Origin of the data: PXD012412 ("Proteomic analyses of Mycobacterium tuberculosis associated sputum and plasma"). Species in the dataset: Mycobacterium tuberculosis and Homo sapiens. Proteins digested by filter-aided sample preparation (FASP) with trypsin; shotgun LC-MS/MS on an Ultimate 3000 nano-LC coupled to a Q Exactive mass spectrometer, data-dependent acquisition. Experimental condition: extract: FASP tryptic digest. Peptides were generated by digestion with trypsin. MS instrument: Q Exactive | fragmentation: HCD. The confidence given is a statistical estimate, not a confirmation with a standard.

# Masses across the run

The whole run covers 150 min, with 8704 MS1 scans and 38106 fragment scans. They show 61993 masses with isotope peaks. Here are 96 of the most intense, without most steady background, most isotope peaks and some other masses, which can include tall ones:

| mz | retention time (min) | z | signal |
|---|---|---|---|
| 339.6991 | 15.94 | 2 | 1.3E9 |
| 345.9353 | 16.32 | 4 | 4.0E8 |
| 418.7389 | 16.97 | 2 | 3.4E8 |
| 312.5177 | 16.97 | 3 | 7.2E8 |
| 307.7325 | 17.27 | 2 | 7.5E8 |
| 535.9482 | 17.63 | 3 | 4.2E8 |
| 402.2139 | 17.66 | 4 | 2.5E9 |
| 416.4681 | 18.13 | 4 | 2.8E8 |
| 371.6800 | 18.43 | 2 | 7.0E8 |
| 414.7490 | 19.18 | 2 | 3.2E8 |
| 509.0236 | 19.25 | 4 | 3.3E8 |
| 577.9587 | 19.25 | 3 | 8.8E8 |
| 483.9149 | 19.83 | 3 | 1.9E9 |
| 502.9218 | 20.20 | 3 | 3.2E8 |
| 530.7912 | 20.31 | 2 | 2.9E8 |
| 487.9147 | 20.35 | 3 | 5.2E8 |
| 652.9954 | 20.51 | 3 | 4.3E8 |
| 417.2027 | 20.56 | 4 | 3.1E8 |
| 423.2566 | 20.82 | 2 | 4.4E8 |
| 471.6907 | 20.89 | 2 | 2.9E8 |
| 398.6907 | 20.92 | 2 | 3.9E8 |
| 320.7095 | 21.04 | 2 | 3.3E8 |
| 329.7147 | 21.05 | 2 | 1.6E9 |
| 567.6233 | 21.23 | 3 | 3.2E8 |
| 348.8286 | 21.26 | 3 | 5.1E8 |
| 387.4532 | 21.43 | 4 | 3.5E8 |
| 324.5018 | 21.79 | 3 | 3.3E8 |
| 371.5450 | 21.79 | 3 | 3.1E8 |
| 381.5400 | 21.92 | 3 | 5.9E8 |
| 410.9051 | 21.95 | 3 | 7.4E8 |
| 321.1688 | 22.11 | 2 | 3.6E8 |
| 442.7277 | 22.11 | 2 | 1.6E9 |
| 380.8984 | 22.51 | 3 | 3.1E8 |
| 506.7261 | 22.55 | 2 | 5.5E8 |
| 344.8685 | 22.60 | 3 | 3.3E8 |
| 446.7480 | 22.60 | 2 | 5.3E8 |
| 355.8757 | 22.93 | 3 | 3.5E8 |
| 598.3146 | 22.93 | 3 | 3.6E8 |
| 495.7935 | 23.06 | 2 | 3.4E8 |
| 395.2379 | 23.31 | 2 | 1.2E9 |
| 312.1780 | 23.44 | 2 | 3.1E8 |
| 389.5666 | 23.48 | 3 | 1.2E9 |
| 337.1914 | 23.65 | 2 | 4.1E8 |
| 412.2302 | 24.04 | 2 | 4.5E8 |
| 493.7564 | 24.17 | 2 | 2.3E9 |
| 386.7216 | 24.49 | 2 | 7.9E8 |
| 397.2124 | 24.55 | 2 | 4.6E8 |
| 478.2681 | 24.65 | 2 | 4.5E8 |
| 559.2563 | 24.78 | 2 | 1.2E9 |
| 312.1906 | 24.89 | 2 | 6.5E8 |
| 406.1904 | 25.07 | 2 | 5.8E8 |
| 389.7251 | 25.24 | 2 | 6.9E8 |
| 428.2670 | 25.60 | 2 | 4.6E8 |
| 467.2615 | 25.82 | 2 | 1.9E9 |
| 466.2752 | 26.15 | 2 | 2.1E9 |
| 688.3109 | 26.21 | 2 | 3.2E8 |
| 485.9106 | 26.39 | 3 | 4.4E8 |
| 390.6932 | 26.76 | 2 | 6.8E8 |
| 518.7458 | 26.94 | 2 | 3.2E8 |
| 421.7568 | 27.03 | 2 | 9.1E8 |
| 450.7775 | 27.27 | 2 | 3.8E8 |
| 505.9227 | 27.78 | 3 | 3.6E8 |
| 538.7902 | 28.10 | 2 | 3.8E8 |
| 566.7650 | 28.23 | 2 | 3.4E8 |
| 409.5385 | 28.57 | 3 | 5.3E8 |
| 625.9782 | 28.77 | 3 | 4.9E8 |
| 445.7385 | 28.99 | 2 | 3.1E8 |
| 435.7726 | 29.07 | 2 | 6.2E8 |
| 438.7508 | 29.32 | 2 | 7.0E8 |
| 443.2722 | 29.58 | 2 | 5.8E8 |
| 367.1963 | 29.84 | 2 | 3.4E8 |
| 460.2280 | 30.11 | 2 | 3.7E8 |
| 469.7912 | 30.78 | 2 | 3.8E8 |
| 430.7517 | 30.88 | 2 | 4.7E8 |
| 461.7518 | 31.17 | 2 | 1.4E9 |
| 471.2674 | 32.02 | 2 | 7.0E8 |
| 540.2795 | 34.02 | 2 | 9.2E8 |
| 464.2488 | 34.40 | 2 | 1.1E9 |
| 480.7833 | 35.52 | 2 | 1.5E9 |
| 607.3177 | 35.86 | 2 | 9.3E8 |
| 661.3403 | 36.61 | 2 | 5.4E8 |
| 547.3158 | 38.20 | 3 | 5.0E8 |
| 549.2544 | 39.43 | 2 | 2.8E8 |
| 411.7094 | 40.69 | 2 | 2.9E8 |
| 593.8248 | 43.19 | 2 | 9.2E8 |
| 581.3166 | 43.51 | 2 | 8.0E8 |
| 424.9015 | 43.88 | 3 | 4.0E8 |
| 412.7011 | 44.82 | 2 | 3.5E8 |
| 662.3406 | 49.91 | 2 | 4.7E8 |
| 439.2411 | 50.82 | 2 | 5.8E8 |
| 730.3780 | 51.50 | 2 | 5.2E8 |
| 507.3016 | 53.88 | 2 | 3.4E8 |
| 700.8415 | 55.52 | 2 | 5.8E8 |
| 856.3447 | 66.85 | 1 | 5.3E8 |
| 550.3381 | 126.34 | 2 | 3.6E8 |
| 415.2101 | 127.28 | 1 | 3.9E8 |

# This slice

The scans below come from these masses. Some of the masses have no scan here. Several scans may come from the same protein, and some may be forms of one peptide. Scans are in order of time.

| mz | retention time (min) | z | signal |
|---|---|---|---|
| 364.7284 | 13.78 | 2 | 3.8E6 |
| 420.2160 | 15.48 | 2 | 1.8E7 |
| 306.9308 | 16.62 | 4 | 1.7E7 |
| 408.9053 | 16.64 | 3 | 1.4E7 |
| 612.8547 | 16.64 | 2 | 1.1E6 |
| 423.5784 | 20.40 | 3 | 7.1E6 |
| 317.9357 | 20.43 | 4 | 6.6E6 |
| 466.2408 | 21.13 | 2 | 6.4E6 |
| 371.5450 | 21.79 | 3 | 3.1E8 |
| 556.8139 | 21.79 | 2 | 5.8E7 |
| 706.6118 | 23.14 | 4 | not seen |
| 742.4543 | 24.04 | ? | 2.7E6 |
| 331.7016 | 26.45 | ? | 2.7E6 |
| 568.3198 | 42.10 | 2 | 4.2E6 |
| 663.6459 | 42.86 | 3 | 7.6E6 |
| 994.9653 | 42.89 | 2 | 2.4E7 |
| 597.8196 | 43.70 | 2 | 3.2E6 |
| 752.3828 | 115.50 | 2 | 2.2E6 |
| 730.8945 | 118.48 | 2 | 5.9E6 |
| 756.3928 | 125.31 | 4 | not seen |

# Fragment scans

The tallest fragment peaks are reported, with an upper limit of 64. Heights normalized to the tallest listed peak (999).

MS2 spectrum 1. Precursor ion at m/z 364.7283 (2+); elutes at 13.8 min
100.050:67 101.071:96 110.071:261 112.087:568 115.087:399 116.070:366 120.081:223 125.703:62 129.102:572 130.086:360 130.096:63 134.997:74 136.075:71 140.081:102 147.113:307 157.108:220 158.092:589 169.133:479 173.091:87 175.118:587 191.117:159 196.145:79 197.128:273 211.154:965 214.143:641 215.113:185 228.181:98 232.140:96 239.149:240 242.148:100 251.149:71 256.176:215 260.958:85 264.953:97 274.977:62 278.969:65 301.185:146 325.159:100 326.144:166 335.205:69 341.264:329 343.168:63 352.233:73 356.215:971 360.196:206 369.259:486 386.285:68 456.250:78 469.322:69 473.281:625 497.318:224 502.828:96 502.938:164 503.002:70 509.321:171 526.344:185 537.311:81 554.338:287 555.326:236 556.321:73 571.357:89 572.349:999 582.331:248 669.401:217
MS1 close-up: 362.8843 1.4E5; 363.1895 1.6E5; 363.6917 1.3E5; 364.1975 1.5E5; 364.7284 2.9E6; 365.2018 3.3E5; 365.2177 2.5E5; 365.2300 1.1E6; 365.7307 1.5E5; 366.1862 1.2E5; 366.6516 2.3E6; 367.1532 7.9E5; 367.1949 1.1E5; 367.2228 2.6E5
Peak identities: 175.12 is y1, 232.14 is y2, 473.28 is y5, 572.35 is y6, 256.18 is b2, 497.32 is b5, 554.34 is b6, 157.11 is y1-H2O, 158.09 is y1-NH3, 215.11 is y2-NH3, 456.25 is y5-NH3, 555.33 is y6-NH3, 239.15 is b2-NH3, 537.31 is b6-NH3, 228.18 is a2, 469.32 is a5, 526.34 is a6, 356.22 is precursor-NH3 2+, 242.15 is int(VAA), 112.09 is immonium R-NH3
Peptide: RVVAAGR [favoured, 80%] or RGGLLGR [outside chance, 5%] or RGLGLGR [outside chance, 5%]
Another sequence also explains some of the peaks.

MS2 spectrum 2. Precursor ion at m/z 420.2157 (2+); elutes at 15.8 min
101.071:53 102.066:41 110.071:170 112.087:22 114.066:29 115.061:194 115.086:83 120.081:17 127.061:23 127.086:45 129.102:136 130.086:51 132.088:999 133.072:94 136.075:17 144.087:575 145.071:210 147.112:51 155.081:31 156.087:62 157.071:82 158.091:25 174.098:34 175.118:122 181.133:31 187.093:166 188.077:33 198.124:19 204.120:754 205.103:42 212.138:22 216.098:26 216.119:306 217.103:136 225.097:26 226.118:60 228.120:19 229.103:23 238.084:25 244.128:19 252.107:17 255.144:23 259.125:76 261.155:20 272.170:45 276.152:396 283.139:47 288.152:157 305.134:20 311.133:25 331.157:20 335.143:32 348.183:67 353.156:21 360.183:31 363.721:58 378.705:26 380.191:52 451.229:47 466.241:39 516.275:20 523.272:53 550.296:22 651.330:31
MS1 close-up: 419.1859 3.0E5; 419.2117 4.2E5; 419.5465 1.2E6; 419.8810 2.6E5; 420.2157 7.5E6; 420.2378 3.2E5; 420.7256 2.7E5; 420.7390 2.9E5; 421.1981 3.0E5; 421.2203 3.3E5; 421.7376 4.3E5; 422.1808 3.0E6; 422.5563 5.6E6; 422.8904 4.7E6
Peak identities: 147.11 is y1, 276.15 is y2, 283.14 is b3, 380.19 is b4, 129.10 is y1-H2O, 130.09 is y1-NH3, 259.13 is y2-NH3, 101.07 is a1, 158.09 is a2, 255.14 is a3
Peptide: QGPPPSEK [uncertain, 60%] or none of these [uncertain, 40%]

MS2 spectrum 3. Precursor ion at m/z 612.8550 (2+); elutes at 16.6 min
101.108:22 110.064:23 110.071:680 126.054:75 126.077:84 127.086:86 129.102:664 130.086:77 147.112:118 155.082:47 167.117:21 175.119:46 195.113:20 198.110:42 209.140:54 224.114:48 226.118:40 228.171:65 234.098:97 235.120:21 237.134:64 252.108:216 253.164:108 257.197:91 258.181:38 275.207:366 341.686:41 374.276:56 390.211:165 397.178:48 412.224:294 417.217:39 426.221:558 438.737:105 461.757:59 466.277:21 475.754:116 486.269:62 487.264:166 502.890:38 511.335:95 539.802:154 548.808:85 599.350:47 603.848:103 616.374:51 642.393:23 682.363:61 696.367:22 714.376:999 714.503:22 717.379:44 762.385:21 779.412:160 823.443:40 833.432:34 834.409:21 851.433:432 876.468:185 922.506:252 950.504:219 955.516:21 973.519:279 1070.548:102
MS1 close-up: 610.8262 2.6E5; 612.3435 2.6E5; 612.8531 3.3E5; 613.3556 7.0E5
Peak identities: 147.11 is y1, 275.21 is y2, 374.28 is y3, 511.34 is y4, 955.52 is y8, 486.27 is b4, 599.35 is b5, 714.38 is b6, 851.43 is b7, 426.22 is b7 2+, 950.50 is b8, 475.75 is b8 2+, 539.80 is b9 2+, 129.10 is y1-H2O, 130.09 is y1-NH3, 257.20 is y2-H2O, 258.18 is y2-NH3, 253.16 is b2-NH3, 696.37 is b6-H2O, 833.43 is b7-H2O, 834.41 is b7-NH3, 417.22 is b7-H2O 2+, 823.44 is a7, 922.51 is a8, 603.85 is precursor-H2O 2+, 209.14 is int(HV-CO), 228.17 is int(VK), 237.13 is int(HV), 101.11 is immonium K, 110.07 is immonium H
Peptide: LRSEIDHVKK [secure, 99%]

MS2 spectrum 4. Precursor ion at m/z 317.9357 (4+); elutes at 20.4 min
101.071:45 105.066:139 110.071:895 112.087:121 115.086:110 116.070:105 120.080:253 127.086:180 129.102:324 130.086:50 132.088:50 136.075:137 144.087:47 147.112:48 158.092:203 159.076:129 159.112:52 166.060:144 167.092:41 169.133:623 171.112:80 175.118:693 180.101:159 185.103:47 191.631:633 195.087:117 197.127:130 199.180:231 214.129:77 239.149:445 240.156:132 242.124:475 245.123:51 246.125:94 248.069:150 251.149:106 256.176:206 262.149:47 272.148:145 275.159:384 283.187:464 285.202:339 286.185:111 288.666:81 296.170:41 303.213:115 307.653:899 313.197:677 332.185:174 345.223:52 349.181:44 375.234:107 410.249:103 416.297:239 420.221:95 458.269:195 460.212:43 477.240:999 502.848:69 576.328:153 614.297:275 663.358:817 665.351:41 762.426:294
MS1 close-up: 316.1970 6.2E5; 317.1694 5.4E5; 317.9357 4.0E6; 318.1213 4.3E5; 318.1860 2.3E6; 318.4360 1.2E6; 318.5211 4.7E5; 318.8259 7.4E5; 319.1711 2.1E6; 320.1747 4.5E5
Peak identities: 175.12 is y1, 303.21 is y2, 416.30 is y3, 576.33 is y4, 288.67 is y4 2+, 663.36 is y5, 332.19 is y5 2+, 762.43 is y6, 256.18 is b2, 313.20 is b3, 410.25 is b4, 158.09 is y1-NH3, 286.19 is y2-NH3, 239.15 is b2-NH3, 120.08 is b2-NH3 2+, 296.17 is b3-NH3, 285.20 is a3, 112.09 is immonium R-NH3
Peptide: VRGPPVSC[Carbamidomethyl]IKR [secure, 99%]

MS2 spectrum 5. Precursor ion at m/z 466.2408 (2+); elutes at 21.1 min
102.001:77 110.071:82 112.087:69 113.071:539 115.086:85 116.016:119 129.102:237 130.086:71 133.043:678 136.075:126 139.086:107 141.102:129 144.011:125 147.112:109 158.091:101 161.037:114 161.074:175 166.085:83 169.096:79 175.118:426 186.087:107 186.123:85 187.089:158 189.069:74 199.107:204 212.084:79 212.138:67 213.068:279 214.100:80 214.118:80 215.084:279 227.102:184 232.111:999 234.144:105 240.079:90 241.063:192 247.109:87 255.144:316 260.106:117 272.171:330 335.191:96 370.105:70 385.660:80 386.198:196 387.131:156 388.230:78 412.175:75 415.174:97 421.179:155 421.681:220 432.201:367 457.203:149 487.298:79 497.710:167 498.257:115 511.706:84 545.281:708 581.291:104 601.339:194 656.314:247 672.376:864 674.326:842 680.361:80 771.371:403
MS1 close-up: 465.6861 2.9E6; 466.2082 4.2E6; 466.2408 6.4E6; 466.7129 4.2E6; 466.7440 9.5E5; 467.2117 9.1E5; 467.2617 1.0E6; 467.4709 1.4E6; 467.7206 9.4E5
Peak identities: 175.12 is y1, 388.23 is y3, 487.30 is y4, 601.34 is y5, 672.38 is y6, 260.11 is b2, 158.09 is y1-NH3, 133.04 is a1, 232.11 is a2, 112.09 is immonium R-NH3
Peptide: C[Carbamidomethyl]VANVNVR [secure, 99%]

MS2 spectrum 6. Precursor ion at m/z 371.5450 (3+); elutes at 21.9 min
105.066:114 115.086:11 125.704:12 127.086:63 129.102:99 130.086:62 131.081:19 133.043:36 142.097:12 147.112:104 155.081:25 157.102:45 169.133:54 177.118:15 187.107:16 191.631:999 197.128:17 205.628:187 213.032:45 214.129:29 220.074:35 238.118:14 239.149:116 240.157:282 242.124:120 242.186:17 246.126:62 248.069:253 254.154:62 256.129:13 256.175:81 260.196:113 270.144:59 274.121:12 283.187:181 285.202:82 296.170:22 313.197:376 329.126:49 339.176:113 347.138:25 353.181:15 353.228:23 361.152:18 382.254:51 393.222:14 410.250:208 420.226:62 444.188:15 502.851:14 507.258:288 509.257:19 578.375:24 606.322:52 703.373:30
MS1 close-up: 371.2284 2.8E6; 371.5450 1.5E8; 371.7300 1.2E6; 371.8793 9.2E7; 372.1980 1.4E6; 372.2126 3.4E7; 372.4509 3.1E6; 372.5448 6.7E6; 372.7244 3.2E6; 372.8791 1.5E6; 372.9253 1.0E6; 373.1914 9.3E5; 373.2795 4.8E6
Relative to scan 4, this peptide measures about 156.10 Da lighter. Shared peaks include that scan's b2, b3 and b4. Moved by the same mass: that scan's y2 to 147.11 (y1 here), y3 to 260.20 (y2 here), y4 to 420.23 (y3 here), y5 to 507.26 (y4 here), y6 to 606.32 (y5 here).
Peak identities: 147.11 is y1, 260.20 is y2, 420.23 is y3, 507.26 is y4, 606.32 is y5, 703.37 is y6, 256.18 is b2, 313.20 is b3, 157.10 is b3 2+, 410.25 is b4, 205.63 is b4 2+, 254.15 is b5 2+, 129.10 is y1-H2O, 130.09 is y1-NH3, 242.19 is y2-H2O, 239.15 is b2-NH3, 296.17 is b3-NH3, 393.22 is b4-NH3, 285.20 is a3, 382.25 is a4, 329.13 is int(VSC[Carbamidomethyl]-H2O), 347.14 is int(VSC[Carbamidomethyl]), 361.15 is int(SC[Carbamidomethyl]I), 444.19 is int(PVSC[Carbamidomethyl]), 133.04 is immonium C(cam)
Peptide: VRGPPVSC[Carbamidomethyl]IK [secure, 99%]

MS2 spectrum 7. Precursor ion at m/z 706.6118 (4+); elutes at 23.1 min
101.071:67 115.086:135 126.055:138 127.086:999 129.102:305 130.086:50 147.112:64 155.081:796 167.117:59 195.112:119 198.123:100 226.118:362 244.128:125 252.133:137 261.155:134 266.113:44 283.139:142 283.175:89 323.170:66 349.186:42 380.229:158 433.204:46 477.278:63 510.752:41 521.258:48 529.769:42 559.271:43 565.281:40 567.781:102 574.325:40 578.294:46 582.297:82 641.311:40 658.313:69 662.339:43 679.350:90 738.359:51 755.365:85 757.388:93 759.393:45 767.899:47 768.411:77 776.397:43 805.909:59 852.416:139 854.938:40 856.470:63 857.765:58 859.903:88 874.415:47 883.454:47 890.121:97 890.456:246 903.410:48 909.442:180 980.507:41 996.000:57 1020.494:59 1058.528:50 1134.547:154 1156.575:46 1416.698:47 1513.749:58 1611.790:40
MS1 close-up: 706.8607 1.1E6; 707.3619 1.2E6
Peak identities: none
Peptide: no peptide assigned

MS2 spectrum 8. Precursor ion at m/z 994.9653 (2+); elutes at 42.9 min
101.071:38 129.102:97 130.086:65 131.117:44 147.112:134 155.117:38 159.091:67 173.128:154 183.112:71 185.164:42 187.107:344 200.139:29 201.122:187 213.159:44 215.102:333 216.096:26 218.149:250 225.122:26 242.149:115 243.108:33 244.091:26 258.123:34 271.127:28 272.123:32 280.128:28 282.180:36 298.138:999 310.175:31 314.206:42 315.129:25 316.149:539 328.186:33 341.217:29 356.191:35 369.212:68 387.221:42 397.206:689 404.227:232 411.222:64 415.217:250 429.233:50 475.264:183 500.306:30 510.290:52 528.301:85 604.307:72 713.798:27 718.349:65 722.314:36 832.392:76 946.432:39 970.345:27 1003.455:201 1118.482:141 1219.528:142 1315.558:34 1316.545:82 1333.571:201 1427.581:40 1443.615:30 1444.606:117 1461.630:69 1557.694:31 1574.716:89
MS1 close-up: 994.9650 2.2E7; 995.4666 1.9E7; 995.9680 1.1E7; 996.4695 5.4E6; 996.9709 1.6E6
Peak identities: 147.11 is y1, 218.15 is y2, 404.23 is y3, 475.26 is y4, 604.31 is y5, 718.35 is y6, 832.39 is y7, 946.43 is y8, 1003.46 is y9, 1118.48 is y10, 1219.53 is y11, 1333.57 is y12, 1461.63 is y13, 1574.72 is y14, 215.10 is b2, 316.15 is b3, 415.22 is b4, 528.30 is b5, 129.10 is y1-H2O, 130.09 is y1-NH3, 200.14 is y2-H2O, 201.12 is y2-NH3, 1315.56 is y12-H2O, 1316.55 is y12-NH3, 1443.62 is y13-H2O, 1444.61 is y13-NH3, 722.31 is y13-H2O 2+, 1557.69 is y14-NH3, 298.14 is b3-H2O, 397.21 is b4-H2O, 510.29 is b5-H2O, 187.11 is a2, 387.22 is a4, 500.31 is a5, 185.16 is int(VL-CO), 213.16 is int(VL), 216.10 is int(NT), 242.15 is int(LQ), 243.11 is int(QN), 244.09 is int(NE), 258.12 is int(AW), 314.21 is int(TVL), 315.13 is int(NEA), 341.22 is int(VLQ), 356.19 is int(LQN), 101.07 is immonium Q, 159.09 is immonium W
Peptide: DVTVLQNTDGNNNEAWAK [secure, 99%]

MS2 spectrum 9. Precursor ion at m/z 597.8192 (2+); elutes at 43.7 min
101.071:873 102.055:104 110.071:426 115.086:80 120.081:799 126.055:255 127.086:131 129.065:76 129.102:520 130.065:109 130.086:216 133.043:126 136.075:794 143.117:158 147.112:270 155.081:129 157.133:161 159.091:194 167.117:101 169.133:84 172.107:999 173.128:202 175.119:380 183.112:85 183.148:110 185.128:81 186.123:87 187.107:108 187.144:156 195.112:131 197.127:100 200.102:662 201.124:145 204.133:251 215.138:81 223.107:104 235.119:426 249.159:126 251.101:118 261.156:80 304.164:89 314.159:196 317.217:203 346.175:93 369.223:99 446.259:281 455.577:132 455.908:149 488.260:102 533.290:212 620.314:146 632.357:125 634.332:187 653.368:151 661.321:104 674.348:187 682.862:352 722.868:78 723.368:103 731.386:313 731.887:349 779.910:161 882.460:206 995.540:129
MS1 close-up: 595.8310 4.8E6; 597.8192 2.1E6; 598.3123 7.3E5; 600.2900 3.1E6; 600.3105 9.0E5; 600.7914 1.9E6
Peak identities: 147.11 is y1, 204.13 is y2, 317.22 is y3, 446.26 is y4, 533.29 is y5, 632.36 is y6, 882.46 is y8, 995.54 is y9, 129.07 is b1, 200.10 is b2, 129.10 is y1-H2O, 130.09 is y1-NH3, 186.12 is y2-H2O, 187.11 is y2-NH3, 101.07 is a1, 172.11 is a2, 157.13 is int(AL-CO), 173.13 is int(LS-CO), 183.11 is int(LS-H2O), 185.13 is int(AL), 201.12 is int(LS), 223.11 is int(SY-CO), 251.10 is int(SY), 102.06 is immonium E, 136.08 is immonium Y
Peptide: [Carbamidomethyl]-AALSYVSEIGK [probable, 85%] or none of these [outside chance, 15%]

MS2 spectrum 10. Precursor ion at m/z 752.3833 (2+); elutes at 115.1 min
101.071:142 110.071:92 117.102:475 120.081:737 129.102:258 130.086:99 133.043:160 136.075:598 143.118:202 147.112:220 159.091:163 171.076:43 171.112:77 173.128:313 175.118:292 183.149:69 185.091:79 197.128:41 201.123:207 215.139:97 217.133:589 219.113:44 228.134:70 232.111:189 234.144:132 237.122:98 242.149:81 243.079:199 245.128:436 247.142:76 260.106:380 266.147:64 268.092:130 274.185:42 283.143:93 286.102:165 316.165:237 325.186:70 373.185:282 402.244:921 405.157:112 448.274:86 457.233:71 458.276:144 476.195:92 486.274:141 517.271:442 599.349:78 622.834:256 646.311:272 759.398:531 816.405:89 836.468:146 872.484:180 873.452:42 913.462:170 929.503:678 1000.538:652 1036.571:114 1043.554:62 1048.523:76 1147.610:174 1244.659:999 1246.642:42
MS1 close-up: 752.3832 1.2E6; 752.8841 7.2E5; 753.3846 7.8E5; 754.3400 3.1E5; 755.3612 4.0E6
Peak identities: 175.12 is y1, 274.19 is y2, 402.24 is y4, 517.27 is y5, 646.31 is y6, 759.40 is y7, 872.48 is y8, 929.50 is y9, 1000.54 is y10, 1147.61 is y11, 1244.66 is y12, 622.83 is y12 2+, 260.11 is b2, 232.11 is a2, 143.12 is int(GI-CO), 171.11 is int(GI), 217.13 is int(PF-CO), 219.11 is int(FA), 228.13 is int(GAV), 242.15 is int(AGI), 245.13 is int(PF), 316.17 is int(PFA), 373.19 is int(PFAG), 405.16 is int(C[Carbamidomethyl]PF), 476.20 is int(C[Carbamidomethyl]PFA), 486.27 is int(PFAGI), 599.35 is int(PFAGIL), 120.08 is immonium F, 133.04 is immonium C(cam)
Peptide: VC[Carbamidomethyl]PFAGILEN[Deamidated]GAVR [secure, 99%]

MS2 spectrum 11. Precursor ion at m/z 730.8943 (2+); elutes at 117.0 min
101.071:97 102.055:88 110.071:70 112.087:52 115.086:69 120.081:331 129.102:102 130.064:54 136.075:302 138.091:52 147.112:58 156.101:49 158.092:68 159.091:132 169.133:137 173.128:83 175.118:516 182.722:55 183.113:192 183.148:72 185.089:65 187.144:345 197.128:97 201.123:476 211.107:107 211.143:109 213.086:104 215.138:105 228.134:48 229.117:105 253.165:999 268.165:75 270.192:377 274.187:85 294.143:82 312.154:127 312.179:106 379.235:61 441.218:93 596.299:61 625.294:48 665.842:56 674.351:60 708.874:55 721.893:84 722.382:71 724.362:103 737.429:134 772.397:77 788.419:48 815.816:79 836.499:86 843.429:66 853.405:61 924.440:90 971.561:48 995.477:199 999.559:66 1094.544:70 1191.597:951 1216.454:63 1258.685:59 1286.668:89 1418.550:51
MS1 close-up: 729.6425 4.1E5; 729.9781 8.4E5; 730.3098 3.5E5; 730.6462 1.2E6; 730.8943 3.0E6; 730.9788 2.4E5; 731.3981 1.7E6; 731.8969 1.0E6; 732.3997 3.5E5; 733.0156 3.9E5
Peak identities: 175.12 is y1, 625.29 is y5, 724.36 is y6, 853.41 is y7, 924.44 is y8, 995.48 is y9, 1094.54 is y10, 1191.60 is y11, 596.30 is y11 2+, 674.35 is y12 2+, 270.19 is b2, 737.43 is b7, 836.50 is b8, 999.56 is b9, 1286.67 is b12, 158.09 is y1-NH3, 665.84 is y12-NH3 2+, 253.17 is b2-NH3, 971.56 is a9, 721.89 is precursor-H2O 2+, 722.38 is precursor-NH3 2+, 169.13 is int(PV-CO), 197.13 is int(PV), 201.12 is int(EV-CO), 211.11 is int(EV-H2O), 229.12 is int(EV), 268.17 is int(PVA), 102.06 is immonium E, 112.09 is immonium R-NH3, 136.08 is immonium Y
Peptide: LRPVAAEVYGTER [secure, 99%]

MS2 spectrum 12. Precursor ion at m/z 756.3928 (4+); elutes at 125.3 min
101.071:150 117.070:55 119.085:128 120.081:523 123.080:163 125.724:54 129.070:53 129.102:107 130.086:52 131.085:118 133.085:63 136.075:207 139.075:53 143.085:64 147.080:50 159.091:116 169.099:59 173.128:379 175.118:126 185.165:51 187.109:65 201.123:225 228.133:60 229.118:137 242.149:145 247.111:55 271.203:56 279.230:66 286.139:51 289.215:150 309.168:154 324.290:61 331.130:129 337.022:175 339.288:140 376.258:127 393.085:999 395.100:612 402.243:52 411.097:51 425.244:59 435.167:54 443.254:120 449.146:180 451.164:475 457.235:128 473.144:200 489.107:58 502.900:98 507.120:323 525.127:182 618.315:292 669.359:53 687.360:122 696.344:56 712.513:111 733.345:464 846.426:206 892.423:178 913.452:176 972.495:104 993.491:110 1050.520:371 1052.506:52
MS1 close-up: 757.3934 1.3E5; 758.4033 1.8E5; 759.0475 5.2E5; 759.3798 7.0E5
Peak identities: 175.12 is y1, 402.24 is y3, 618.32 is y5, 733.35 is y6, 846.43 is y7, 993.49 is y8, 1050.52 is y9, 242.15 is b2, 687.36 is b7, 972.50 is b10, 669.36 is b7-H2O, 286.14 is int(LGD), 101.07 is immonium Q, 120.08 is immonium F
Peptide: LQGTTSVLGDVQLTVASSNVGFIDTDQVR at M+2 [probable, 90%]

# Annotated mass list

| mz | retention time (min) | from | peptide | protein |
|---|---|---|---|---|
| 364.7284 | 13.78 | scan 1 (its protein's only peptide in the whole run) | RVVAAGR (uncertain) | Uncharacterized protein (A0A654U3A9), if the peptide is right (rests on one peptide) |
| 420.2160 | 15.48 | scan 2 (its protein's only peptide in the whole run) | QGPPPSEK (uncertain) | ANKRD11, if the peptide is right (rests on one peptide) |
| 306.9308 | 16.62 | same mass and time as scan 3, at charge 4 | LRSEIDHVKK | KRT6C (or a close relative), a contaminant |
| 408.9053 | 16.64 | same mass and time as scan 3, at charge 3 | LRSEIDHVKK | KRT6C (or a close relative), a contaminant |
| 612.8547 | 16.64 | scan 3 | LRSEIDHVKK | KRT6C (or a close relative), a contaminant |
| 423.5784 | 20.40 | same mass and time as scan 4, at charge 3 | VRGPPVSC[Carbamidomethyl]IKR | LTF |
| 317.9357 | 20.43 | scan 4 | VRGPPVSC[Carbamidomethyl]IKR | LTF |
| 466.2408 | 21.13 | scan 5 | C[Carbamidomethyl]VANVNVR | ELANE |
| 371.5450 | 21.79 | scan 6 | VRGPPVSC[Carbamidomethyl]IK | LTF |
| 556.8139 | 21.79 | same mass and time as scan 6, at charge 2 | VRGPPVSC[Carbamidomethyl]IK | LTF |
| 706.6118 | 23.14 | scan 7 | unlabelled | - |
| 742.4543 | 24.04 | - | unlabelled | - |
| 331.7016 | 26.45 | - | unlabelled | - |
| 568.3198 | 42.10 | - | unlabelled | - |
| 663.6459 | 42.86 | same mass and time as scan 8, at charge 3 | DVTVLQNTDGNNNEAWAK | LTF |
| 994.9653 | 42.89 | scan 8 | DVTVLQNTDGNNNEAWAK | LTF |
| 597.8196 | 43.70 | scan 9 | [Carbamidomethyl]-AALSYVSEIGK | BPIFB2 |
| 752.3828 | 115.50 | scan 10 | VC[Carbamidomethyl]PFAGILEN[Deamidated]GAVR | APOH |
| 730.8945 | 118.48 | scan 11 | LRPVAAEVYGTER | LTF |
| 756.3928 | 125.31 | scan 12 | LQGTTSVLGDVQLTVASSNVGFIDTDQVR at M+2 | BPIFB2 |

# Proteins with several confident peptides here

- Scans 4, 6, 8 and 11: 4 peptides of Lactotransferrin (LTF, P02788). These scans cover residues 48-58, 93-105 and 566-583 of its 710 residues.
- Scans 9 and 12: 2 peptides of BPI fold-containing family B member 2 (BPIFB2, Q8N4F0). These scans cover residues 32-42 and 375-403 of its 458 residues.